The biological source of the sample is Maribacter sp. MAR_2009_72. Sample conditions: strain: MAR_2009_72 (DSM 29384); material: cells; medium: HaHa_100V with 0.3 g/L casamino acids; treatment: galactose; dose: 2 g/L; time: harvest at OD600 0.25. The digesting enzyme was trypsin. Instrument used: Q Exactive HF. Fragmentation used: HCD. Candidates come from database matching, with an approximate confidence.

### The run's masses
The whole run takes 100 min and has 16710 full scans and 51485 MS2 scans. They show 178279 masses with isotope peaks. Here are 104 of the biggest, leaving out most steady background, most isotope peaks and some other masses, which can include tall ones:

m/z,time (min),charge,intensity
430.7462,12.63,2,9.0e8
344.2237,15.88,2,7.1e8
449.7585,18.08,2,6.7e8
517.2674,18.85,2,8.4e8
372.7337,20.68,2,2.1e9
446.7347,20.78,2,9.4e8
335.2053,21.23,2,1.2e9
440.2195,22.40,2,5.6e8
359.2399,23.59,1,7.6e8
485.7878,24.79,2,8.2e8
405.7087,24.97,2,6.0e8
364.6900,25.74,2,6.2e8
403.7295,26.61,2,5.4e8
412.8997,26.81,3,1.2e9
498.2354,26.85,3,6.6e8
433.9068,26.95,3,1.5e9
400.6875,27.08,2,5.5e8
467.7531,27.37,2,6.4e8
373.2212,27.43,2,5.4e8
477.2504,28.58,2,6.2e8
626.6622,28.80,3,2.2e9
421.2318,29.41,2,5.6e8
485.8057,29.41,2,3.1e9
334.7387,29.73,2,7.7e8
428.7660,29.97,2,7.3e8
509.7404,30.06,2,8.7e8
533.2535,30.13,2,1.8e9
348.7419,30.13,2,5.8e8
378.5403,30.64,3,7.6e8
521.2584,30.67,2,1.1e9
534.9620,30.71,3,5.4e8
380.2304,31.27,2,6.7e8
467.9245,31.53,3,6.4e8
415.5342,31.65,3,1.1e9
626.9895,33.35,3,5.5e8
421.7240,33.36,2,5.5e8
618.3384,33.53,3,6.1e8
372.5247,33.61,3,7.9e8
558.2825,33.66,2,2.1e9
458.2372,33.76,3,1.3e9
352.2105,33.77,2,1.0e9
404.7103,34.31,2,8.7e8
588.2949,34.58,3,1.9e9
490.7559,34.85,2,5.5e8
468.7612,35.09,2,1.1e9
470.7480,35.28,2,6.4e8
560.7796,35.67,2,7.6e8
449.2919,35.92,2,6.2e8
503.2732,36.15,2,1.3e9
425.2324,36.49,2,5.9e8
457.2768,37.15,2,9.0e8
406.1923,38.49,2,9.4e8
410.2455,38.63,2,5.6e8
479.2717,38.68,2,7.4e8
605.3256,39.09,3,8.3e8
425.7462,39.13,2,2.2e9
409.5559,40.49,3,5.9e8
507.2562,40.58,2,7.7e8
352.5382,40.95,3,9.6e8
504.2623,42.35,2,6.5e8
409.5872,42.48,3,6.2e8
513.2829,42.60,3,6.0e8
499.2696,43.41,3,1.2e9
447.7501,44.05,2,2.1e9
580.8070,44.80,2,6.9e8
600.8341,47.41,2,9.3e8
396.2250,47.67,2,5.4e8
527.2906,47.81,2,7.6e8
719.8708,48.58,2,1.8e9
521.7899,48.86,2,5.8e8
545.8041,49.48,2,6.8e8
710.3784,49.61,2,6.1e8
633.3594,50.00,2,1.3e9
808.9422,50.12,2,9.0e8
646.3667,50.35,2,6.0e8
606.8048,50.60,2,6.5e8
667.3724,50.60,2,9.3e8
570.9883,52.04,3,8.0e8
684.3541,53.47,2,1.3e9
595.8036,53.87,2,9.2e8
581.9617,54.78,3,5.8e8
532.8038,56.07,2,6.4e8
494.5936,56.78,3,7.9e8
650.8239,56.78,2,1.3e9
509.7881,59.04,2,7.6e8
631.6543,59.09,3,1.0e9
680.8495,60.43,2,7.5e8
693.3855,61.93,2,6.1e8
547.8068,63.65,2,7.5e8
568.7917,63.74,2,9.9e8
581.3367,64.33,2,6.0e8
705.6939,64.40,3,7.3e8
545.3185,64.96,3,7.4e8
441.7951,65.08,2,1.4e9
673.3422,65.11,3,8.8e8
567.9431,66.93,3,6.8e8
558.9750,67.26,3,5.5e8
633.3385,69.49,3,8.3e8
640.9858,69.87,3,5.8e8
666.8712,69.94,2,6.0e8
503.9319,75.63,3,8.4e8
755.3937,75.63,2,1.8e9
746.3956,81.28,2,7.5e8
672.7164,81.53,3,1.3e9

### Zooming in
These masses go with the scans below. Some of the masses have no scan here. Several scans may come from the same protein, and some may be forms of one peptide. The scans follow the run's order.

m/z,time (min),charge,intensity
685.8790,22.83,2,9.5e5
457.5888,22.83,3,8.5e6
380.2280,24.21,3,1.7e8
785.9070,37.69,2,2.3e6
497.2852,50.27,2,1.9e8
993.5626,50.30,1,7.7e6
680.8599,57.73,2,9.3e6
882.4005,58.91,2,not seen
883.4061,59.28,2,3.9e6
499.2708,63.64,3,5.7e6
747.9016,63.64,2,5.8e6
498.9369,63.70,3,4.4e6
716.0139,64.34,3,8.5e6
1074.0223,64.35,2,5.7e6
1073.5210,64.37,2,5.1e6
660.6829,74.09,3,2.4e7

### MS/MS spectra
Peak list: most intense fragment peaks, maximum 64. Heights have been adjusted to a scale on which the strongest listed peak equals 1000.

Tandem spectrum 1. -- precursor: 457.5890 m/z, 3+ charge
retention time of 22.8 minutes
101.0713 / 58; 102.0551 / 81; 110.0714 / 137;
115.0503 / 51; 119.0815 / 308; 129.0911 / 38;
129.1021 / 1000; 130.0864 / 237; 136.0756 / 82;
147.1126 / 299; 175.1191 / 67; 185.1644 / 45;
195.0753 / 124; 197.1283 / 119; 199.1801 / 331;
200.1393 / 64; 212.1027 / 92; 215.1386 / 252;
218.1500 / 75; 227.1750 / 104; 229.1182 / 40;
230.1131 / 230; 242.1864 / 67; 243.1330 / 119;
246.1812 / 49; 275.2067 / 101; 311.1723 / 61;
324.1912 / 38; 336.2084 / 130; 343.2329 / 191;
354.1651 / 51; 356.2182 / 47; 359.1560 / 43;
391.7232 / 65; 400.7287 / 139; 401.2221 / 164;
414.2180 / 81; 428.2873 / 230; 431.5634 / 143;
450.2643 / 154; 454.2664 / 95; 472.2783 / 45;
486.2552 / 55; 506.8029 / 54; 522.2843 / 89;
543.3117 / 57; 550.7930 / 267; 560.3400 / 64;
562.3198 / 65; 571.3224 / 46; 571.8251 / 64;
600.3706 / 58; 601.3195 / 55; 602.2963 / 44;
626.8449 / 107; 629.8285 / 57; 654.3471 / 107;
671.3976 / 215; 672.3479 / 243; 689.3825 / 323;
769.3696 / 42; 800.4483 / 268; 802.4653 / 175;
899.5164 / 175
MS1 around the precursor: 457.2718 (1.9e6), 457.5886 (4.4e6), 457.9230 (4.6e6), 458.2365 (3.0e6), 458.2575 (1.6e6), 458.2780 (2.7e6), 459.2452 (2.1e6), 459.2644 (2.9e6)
Identified fragments: y1 +K = 147.11 | y2 +V = 246.18 | y3 +P = 343.23 | y4 +E = 472.28 | y5 +K = 600.37 | y6++ +A = 336.21 | y7 +E = 800.45 | y7++ = 400.73 | y8 +V = 899.52 | y8++ = 450.26 | y9++ +I = 506.80 | y10++ +E = 571.32 | b2 +TQ = 230.11 | b3 +E = 359.16 | y1-H2O = 129.10 | y1-NH3 = 130.09 | y4-H2O = 454.27 | y7-H2O++ = 391.72 | y10-H2O++ = 562.32 | y11-NH3++ = 626.84 | b2-H2O = 212.10 | imm(Q) = 101.07 | imm(E) = 102.06 | y10++ M+1 = 571.83
Proposed peptide: TQEIVEAKEPVK [near certain, 99%]

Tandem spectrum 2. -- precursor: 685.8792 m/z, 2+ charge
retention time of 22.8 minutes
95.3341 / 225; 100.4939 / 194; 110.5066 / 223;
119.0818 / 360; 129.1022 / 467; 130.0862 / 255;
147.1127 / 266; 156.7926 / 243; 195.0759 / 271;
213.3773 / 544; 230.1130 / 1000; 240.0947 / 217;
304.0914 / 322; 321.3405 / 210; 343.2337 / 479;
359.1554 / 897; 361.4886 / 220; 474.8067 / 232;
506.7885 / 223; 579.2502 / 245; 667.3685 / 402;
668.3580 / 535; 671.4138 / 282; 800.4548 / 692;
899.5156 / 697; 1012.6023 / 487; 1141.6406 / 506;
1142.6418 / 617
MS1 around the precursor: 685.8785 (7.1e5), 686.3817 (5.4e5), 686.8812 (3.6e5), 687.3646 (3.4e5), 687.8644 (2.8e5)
Same neutral mass as scan 1, at another charge and at about the same time. Shared peaks include that scan's b2, b3, y1, y3, y7 and y8.
Identified fragments: y1 +K = 147.11 | y3 +PV = 343.23 | y6 +AKE = 671.41 | y7 +E = 800.45 | y8 +V = 899.52 | y9 +I = 1012.60 | y10 +E = 1141.64 | b2 +TQ = 230.11 | b3 +E = 359.16 | y1-H2O = 129.10 | y1-NH3 = 130.09 | y10 M+1 = 1142.64
Proposed peptide: TQEIVEAKEPVK [near certain, 99%]

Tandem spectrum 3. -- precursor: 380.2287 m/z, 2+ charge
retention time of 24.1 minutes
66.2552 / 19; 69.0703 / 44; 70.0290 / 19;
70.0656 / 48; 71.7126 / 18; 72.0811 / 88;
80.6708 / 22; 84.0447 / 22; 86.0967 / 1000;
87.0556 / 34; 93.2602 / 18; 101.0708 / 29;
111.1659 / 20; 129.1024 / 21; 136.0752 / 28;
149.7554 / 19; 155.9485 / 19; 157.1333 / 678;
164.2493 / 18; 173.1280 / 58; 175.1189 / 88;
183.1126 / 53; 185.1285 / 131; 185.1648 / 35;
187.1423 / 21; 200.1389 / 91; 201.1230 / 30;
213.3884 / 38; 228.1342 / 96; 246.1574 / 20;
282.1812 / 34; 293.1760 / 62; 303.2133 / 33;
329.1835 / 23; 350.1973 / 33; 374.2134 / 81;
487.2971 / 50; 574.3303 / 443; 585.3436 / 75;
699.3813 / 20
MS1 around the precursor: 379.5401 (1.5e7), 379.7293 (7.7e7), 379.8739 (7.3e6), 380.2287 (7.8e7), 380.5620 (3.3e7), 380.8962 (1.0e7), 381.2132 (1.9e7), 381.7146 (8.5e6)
Identified fragments: y1 +R = 175.12 | y2 +A = 246.16 | y3 +Q = 374.21 | y4 +L = 487.30 | y5 +S = 574.33 | b2 +AI = 185.13 | a2 = 157.13 | internal-IS-CO = 173.13 | internal-IS-H2O = 183.11 | internal-IS = 201.12 | internal-SLQ = 329.18 | imm(Q-NH3) = 84.04 | imm(L/I) = 86.10 | imm(Q) = 101.07
Proposed peptide: AISLQAR selected as M+1 [near certain, 98%]

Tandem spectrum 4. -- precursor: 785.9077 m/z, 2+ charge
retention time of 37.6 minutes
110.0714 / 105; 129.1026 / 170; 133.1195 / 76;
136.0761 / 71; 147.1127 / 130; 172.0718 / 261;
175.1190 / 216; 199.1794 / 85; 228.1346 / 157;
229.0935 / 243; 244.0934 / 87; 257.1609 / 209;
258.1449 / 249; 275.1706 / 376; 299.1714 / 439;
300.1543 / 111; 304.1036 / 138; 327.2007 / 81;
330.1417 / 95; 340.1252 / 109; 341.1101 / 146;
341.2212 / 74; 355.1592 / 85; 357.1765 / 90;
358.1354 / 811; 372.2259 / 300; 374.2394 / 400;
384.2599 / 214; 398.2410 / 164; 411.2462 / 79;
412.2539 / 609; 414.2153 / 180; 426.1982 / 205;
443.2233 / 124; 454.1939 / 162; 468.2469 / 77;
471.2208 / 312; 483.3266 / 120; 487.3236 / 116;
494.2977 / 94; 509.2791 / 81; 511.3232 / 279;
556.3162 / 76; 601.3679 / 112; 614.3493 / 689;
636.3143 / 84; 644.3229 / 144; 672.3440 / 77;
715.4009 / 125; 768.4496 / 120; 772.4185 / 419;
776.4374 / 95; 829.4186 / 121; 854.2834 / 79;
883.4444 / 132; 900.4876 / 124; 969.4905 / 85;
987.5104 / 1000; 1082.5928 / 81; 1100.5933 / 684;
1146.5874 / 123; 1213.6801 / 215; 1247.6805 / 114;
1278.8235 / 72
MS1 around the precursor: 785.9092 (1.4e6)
Identified fragments: y1 +K = 147.11 | y5 = 614.35 | y6 +T = 715.40 | y7 +G = 772.42 | y8 +Q = 900.49 | y9 +S = 987.51 | y10 +I = 1100.59 | y11 +I = 1213.68 | b2 +NG = 172.07 | b3 +G = 229.09 | b4 +E = 358.14 | b5 +I = 471.22 | y1-H2O = 129.10 | y8-NH3 = 883.44 | y10-H2O = 1082.59 | b4-H2O = 340.13 | b4-NH3 = 341.11 | b5-NH3 = 454.19 | a4 = 330.14 | a5 = 443.22 | internal-GGE = 244.09 | internal-GEI = 300.15 | internal-PEQ = 355.16 | internal-GGEI = 357.18 | internal-PEQL = 468.25
Proposed peptide: NGGEIISQGTPEQLK [likely, 80%] or NGGEIISQGTPELQK [long shot, 15%]
Two adjacent residues could be the other way round.

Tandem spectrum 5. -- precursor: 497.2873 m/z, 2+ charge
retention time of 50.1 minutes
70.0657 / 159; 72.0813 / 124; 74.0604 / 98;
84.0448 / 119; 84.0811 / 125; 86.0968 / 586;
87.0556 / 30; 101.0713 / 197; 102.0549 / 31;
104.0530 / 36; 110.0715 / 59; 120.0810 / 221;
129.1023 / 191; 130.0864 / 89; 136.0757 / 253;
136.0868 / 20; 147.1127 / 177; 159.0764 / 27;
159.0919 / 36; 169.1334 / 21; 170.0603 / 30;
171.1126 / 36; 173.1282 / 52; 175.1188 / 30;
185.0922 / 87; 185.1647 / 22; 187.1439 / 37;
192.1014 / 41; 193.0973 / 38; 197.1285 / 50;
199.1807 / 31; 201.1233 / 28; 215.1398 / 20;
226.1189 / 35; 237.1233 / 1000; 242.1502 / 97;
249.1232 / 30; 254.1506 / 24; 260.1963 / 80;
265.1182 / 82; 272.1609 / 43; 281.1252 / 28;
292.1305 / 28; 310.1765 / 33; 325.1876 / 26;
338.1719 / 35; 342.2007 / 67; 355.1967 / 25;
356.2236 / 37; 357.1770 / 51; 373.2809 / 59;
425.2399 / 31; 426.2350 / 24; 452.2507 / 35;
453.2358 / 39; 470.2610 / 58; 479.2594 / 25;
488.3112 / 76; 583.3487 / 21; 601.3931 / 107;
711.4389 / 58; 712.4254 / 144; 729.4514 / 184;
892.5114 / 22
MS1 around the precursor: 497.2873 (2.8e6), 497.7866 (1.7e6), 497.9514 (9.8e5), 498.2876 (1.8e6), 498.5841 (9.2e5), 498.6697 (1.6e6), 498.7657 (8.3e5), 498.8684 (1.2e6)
Identified fragments: y1 +K = 147.11 | y2 +L = 260.20 | y3 +L = 373.28 | y4 +D = 488.31 | y5 +I = 601.39 | y6 +Q = 729.45 | y7 +Y = 892.51 | b2 +TY = 265.12 | y1-H2O = 129.10 | y1-NH3 = 130.09 | y6-H2O = 711.44 | y6-NH3 = 712.43 | y6-H2O++ = 356.22 | a1 = 74.06 | a2 = 237.12 | internal-QI = 242.15 | internal-YQ = 292.13 | internal-IDL = 342.20 | internal-QID = 357.18 | internal-QIDL = 470.26 | imm(Q-NH3) = 84.04 | imm(K-NH3) = 84.08 | imm(L/I) = 86.10 | imm(Q) = 101.07 | imm(Y) = 136.08
Proposed peptide: TYQIDLLK [very likely, 90%]

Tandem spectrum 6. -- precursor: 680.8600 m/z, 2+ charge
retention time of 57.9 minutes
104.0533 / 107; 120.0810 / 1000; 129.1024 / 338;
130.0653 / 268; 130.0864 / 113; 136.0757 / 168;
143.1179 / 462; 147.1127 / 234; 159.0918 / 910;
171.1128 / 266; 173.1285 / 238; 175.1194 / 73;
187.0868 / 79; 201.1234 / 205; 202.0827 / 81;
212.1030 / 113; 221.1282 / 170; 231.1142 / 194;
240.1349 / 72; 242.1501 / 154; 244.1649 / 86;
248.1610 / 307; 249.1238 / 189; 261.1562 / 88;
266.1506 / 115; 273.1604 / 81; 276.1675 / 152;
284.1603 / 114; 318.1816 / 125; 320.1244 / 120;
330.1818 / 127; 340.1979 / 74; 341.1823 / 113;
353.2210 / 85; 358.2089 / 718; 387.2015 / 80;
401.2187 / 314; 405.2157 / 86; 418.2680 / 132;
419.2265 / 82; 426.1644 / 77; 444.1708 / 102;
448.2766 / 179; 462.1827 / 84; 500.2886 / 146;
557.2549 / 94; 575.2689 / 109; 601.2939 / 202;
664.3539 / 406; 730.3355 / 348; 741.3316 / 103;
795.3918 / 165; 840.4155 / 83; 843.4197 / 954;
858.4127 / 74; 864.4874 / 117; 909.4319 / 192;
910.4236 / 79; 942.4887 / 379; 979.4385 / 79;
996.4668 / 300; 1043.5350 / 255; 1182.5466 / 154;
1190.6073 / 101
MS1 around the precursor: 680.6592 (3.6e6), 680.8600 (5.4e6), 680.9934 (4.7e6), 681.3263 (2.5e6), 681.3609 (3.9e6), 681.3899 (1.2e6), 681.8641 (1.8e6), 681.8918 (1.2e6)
Identified fragments: y1 +K = 147.11 | y2 +N = 261.16 | y3 +P = 358.21 | y5 +NE = 601.29 | y6 +E = 730.34 | y7 +L = 843.42 | y8 +V = 942.49 | y9 +T = 1043.54 | y10 +F = 1190.61 | b2 +GI = 171.11 | b3 +F = 318.18 | b4 +T = 419.23 | y1-H2O = 129.10 | y1-NH3 = 130.09 | y3-H2O = 340.20 | y3-NH3 = 341.18 | b4-H2O = 401.22 | b5-H2O = 500.29 | a2 = 143.12 | internal-PN = 212.10 | internal-FT-CO = 221.13 | internal-FT-H2O = 231.11 | internal-FT = 249.12 | imm(F) = 120.08
Proposed peptide: GIFTVLENEPNK [near certain, 99%]
Probably mixed in: ISGSTEPSVWSNMSESLTK [z=3] - b2 = 201.12 | y2 = 248.16 | y4 = 448.28 | b6 = 575.27 | y6 = 664.35 | y7 = 795.39 | y8 = 909.43 | y9 = 996.47 | y10 = 1182.55

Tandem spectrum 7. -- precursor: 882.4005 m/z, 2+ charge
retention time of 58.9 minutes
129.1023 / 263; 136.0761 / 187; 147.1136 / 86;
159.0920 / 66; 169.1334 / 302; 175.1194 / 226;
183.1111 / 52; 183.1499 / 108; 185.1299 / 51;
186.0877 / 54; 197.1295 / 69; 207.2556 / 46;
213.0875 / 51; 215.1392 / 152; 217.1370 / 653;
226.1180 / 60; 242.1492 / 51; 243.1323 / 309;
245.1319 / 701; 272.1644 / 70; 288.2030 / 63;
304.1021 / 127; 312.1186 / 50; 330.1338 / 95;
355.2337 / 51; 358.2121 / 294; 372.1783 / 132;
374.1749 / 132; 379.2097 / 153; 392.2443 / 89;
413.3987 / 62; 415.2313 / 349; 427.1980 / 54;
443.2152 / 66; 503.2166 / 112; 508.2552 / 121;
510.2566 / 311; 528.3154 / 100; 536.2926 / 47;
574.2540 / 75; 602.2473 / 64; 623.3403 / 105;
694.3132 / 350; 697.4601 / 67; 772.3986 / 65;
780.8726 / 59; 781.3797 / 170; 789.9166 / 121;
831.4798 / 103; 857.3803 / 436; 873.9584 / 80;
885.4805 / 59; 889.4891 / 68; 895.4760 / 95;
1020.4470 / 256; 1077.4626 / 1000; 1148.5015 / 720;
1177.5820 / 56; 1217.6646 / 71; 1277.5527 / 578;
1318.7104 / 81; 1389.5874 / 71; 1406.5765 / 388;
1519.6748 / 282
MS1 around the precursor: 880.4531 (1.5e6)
Identified fragments: y1 +R = 175.12 | y3 +GF = 379.21 | y4 +E = 508.26 | y6 +GE = 694.31 | y7 +Y = 857.38 | y8 +Y = 1020.45 | y9 +G = 1077.46 | y10 +A = 1148.50 | y11 +E = 1277.55 | y12 +E = 1406.58 | y13 +L = 1519.67 | b2 +IM = 245.13 | b3 +L = 358.21 | a2 = 217.14 | internal-LE-CO = 215.14 | internal-LE = 243.13 | internal-LEE = 372.18 | internal-MLE = 374.17 | internal-LEEA = 443.22 | internal-MLEE = 503.22 | imm(Y) = 136.08
Proposed peptide: IMLEEAGYYGEEGFR [near certain, 99%]

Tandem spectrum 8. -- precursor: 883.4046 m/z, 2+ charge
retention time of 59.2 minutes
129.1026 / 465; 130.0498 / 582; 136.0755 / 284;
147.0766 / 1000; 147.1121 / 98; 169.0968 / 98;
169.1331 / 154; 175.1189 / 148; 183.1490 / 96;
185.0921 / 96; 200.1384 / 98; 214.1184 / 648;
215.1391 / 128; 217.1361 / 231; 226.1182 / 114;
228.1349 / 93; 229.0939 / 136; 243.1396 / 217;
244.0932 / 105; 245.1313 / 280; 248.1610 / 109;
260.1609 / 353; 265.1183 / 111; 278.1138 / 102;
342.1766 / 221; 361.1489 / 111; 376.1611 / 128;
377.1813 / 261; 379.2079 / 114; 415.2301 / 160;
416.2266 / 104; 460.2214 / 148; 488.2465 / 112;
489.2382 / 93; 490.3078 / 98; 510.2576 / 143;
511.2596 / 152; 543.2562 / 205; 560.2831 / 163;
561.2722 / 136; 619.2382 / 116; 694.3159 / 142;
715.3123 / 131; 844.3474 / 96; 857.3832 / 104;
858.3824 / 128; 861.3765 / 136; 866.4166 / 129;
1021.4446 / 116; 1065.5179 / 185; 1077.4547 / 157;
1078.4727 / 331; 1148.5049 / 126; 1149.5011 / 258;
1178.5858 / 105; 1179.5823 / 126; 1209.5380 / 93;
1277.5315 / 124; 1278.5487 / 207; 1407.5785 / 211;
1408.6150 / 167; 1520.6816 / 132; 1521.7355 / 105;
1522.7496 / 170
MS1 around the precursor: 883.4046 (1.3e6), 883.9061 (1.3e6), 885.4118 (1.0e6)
Identified fragments: y1 +R = 175.12 | y3 +GF = 379.21 | y6 +GEE = 694.32 | y7 +Y = 857.38 | y9 +GY = 1077.45 | y10 +A = 1148.50 | y11 +E = 1277.53 | b2 +IM = 245.13 | a2 = 217.14 | imm(Y) = 136.08 | y7 M+1 = 858.38 | y10 M+1 = 1149.50
Proposed peptide: IMLEEAGYYGEEGFR selected as M+2 [very likely, 90%]

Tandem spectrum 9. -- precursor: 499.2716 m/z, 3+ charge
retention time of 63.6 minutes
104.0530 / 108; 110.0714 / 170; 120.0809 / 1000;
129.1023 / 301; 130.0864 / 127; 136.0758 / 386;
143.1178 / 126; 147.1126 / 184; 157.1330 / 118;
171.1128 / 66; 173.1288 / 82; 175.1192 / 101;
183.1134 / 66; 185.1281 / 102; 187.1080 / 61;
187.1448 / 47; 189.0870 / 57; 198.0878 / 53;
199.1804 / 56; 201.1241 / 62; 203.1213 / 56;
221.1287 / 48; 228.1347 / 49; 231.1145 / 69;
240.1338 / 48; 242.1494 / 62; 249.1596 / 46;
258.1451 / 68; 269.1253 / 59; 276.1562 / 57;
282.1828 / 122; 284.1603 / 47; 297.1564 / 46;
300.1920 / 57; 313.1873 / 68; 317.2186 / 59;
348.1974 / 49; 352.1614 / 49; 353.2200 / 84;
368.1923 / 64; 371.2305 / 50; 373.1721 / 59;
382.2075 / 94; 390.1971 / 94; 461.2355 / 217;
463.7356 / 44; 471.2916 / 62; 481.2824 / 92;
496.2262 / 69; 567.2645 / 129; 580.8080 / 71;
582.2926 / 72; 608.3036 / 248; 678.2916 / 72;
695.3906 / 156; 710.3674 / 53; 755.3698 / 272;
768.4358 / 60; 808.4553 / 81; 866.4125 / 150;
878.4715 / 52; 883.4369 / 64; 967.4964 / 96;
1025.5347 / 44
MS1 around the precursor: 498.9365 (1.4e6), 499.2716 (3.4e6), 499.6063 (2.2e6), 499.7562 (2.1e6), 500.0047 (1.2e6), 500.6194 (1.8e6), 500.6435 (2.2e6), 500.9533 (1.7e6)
Identified fragments: y1 +K = 147.11 | y2 +E = 276.16 | y3 +N = 390.20 | y4 +A = 461.24 | y5 +F = 608.30 | y6 +F = 755.37 | y7 +Q = 883.44 | b2 +IA = 185.13 | b3 +Q = 313.19 | y1-H2O = 129.10 | y1-NH3 = 130.09 | y2-H2O = 258.15 | y3-NH3 = 373.17 | b4-H2O = 382.21 | a2 = 157.13 | internal-SV = 187.11 | internal-IQ = 242.15 | internal-SVI-H2O = 282.18 | internal-SVI = 300.19 | imm(F) = 120.08
Proposed peptide: IAQSVIQFFANEK selected as M+1 [near certain, 99%]

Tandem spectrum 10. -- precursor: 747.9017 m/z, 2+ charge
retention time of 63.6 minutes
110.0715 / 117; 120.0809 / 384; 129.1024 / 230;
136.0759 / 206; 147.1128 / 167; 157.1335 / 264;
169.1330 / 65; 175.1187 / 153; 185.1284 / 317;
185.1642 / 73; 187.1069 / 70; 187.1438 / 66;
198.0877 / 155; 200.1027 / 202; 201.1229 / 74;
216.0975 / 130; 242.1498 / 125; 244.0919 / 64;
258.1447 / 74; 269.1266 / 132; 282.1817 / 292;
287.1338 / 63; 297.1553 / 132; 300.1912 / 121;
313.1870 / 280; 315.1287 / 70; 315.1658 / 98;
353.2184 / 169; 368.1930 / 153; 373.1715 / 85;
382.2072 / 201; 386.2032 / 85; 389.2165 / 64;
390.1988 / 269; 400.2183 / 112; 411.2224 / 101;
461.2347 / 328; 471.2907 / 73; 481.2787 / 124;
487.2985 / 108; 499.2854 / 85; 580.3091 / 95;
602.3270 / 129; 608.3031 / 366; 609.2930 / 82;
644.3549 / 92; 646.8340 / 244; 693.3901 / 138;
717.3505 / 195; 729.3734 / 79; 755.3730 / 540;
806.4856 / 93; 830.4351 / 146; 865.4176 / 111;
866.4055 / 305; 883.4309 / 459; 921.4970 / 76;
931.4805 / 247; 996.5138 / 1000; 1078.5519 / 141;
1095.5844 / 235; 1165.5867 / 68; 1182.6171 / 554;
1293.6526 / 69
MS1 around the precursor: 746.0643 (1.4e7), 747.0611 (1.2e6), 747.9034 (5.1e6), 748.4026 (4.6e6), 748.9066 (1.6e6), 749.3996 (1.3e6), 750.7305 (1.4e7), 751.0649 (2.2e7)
Identified fragments: y1 +K = 147.11 | y3 +NE = 390.20 | y4 +A = 461.23 | y5 +F = 608.30 | y6 +F = 755.37 | y7 +Q = 883.43 | y8 +I = 996.51 | y9 +V = 1095.58 | y10 +S = 1182.62 | b2 +IA = 185.13 | b3 +Q = 313.19 | b4 +S = 400.22 | b5 +V = 499.29 | y1-H2O = 129.10 | y2-H2O = 258.14 | y3-NH3 = 373.17 | y7-H2O = 865.42 | y7-NH3 = 866.41 | y9-NH3 = 1078.55 | y10-NH3 = 1165.59 | y11-NH3 = 1293.65 | y11-H2O++ = 646.83 | b4-H2O = 382.21 | b5-H2O = 481.28 | a2 = 157.13 | a5 = 471.29 | internal-SV = 187.11 | internal-QS-H2O = 198.09 | internal-AQ = 200.10 | internal-QS = 216.10 | internal-IQ = 242.15 | internal-NE = 244.09 | internal-AQS-H2O = 269.13 | internal-SVI-H2O = 282.18 | internal-AQS = 287.13 | internal-QSV-H2O = 297.16 | internal-SVI = 300.19 | internal-ANE = 315.13 | internal-QSV = 315.17 | internal-AQSV = 386.20 | internal-IQF = 389.22 | imm(F) = 120.08
Proposed peptide: IAQSVIQFFANEK [near certain, 99%]

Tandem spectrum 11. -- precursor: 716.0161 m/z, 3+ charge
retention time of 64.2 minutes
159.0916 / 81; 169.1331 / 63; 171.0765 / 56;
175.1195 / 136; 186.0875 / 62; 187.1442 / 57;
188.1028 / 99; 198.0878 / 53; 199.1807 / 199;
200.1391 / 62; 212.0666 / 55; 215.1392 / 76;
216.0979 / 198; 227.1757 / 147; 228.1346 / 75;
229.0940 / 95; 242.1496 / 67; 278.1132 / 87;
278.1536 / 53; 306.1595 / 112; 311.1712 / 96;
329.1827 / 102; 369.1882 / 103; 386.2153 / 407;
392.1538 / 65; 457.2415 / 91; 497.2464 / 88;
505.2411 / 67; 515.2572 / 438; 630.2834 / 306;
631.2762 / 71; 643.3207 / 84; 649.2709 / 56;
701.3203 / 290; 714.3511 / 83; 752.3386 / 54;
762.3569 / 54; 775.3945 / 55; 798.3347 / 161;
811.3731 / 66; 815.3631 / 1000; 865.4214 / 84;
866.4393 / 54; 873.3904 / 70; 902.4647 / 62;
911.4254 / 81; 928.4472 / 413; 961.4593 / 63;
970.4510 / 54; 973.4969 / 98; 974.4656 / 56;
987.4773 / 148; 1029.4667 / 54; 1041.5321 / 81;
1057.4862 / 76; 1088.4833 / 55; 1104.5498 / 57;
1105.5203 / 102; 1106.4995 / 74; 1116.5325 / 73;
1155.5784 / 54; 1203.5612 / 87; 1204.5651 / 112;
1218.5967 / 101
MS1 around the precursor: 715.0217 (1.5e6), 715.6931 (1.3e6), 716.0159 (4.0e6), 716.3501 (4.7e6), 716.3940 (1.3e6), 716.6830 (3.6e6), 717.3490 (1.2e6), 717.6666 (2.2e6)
Identified fragments: y1 +R = 175.12 | y3 +PN = 386.22 | y4 +E = 515.26 | y5 +D = 630.28 | y6 +A = 701.32 | y7 +N = 815.36 | y8 +L = 928.45 | y9 +L = 1041.53 | y10 +N = 1155.58 | b2 +NT = 216.10 | b3 +L = 329.18 | b4 +Q = 457.24 | b5 +W = 643.32 | b6 +A = 714.35 | b10 = 1105.52 | b11 +L = 1218.60 | y3-NH3 = 369.19 | y4-H2O = 497.25 | y7-NH3 = 798.33 | y8-NH3 = 911.43 | b2-H2O = 198.09 | b3-H2O = 311.17 | b8-NH3 = 811.37 | b10-NH3 = 1088.48 | a2 = 188.10 | internal-NA = 186.09 | internal-TL-CO = 187.14 | internal-LL-CO = 199.18 | internal-NL-CO = 200.14 | internal-TL = 215.14 | internal-LL = 227.18 | internal-NL = 228.13 | internal-LQ = 242.15 | internal-YN = 278.11 | internal-GGYN = 392.15 | imm(W) = 159.09
Proposed peptide: NTLQWAGGYNLLNADEPNR [near certain, 99%]

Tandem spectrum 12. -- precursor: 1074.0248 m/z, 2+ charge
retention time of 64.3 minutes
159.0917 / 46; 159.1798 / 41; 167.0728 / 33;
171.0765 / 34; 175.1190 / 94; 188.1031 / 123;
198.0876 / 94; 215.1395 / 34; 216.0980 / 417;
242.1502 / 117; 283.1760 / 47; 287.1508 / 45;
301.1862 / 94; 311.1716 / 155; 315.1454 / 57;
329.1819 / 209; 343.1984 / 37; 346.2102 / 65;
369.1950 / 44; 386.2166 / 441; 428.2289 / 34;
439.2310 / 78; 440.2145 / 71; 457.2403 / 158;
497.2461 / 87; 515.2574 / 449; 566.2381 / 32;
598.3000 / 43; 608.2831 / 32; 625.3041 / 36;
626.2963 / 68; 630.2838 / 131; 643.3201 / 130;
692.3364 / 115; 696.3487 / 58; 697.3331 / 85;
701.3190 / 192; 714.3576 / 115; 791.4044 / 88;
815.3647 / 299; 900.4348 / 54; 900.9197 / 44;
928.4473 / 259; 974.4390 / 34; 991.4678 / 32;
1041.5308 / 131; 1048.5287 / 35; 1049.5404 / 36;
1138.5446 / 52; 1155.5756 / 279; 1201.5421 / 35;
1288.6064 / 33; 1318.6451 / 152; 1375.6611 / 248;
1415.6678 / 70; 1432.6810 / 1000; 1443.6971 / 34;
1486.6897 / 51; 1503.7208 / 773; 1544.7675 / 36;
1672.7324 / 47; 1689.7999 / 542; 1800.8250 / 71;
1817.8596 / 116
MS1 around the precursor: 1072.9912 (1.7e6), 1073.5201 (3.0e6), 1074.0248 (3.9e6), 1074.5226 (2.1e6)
Identified fragments: y1 +R = 175.12 | y3 +PN = 386.22 | y4 +E = 515.26 | y5 +D = 630.28 | y6 +A = 701.32 | y7 +N = 815.36 | y8 +L = 928.45 | y9 +L = 1041.53 | y10 +N = 1155.58 | y11 +Y = 1318.65 | y12 +G = 1375.66 | y13 +G = 1432.68 | y14 +A = 1503.72 | y15 +W = 1689.80 | y16 +Q = 1817.86 | b2 +NT = 216.10 | b3 +L = 329.18 | b4 +Q = 457.24 | b5 +W = 643.32 | b6 +A = 714.36 | b9 +GGY = 991.47 | y4-H2O = 497.25 | y10-NH3 = 1138.54 | y13-NH3 = 1415.67 | y14-NH3 = 1486.69 | y16-NH3 = 1800.83 | y16-H2O++ = 900.43 | y16-NH3++ = 900.92 | b2-H2O = 198.09 | b3-H2O = 311.17 | b4-H2O = 439.23 | b4-NH3 = 440.21 | b5-H2O = 625.30 | b5-NH3 = 626.30 | b6-H2O = 696.35 | b6-NH3 = 697.33 | b9-NH3 = 974.44 | a2 = 188.10 | a3 = 301.19 | internal-TL = 215.14 | internal-LQ = 242.15 | internal-QW-CO = 287.15 | internal-QW = 315.15 | internal-TLQ = 343.20 | internal-LQW = 428.23 | imm(W) = 159.09
Proposed peptide: NTLQWAGGYNLLNADEPNR selected as M+1 [near certain, 99%]

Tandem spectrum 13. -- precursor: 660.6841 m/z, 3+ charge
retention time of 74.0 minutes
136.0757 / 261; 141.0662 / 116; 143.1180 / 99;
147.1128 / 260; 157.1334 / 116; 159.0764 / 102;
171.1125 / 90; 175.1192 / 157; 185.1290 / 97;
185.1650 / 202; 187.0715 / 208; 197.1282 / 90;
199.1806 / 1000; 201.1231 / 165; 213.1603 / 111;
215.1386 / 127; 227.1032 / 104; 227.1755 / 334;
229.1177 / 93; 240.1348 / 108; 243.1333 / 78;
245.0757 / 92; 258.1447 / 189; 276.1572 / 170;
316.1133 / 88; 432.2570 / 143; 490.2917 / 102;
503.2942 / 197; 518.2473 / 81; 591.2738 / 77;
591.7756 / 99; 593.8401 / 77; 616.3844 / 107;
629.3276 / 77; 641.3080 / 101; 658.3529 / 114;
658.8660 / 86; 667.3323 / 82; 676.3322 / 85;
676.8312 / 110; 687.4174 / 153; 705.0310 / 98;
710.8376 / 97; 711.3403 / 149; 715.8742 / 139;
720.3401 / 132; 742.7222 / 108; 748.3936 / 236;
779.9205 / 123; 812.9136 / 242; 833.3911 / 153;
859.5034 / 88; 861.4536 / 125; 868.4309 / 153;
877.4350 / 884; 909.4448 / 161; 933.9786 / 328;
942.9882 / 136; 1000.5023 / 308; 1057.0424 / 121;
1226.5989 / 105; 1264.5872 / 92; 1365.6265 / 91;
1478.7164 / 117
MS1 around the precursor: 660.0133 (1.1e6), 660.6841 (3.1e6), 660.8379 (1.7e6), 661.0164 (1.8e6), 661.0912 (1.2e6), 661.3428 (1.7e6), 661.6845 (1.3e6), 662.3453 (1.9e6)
Identified fragments: y1 +K = 147.11 | y2 +E = 276.16 | y4 +TI = 490.29 | y10 = 1226.60 | y12++ +LR = 748.39 | y13++ +E = 812.91 | y14++ +E = 877.44 | y15++ +L = 933.98 | b2 +LL = 227.18 | y2-H2O = 258.14 | y14-H2O++ = 868.43 | b10-NH3++ = 629.33 | a2 = 199.18
Proposed peptide: LLEELRPFFESETIEK [near certain, 99%]
Probably mixed in: RADGNPNTHAFVASPEITAAIAISGR [z=4] - y1 = 175.12 | y4 = 432.26 | y5 = 503.29 | y7 = 687.42 | y9 = 859.50

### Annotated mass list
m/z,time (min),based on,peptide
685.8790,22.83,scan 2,TQEIVEAKEPVK
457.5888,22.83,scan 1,TQEIVEAKEPVK
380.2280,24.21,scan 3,AISLQAR selected as M+1
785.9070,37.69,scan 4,NGGEIISQGTPEQLK (uncertain)
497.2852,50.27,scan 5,TYQIDLLK
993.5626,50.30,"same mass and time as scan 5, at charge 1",TYQIDLLK
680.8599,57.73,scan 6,GIFTVLENEPNK
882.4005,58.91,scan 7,IMLEEAGYYGEEGFR
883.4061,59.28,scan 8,IMLEEAGYYGEEGFR selected as M+2
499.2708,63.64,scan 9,IAQSVIQFFANEK selected as M+1
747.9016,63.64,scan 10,IAQSVIQFFANEK
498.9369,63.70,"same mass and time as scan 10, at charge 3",IAQSVIQFFANEK
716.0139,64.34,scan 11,NTLQWAGGYNLLNADEPNR
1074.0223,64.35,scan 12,NTLQWAGGYNLLNADEPNR selected as M+1
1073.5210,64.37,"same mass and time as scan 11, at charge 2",NTLQWAGGYNLLNADEPNR
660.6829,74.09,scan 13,LLEELRPFFESETIEK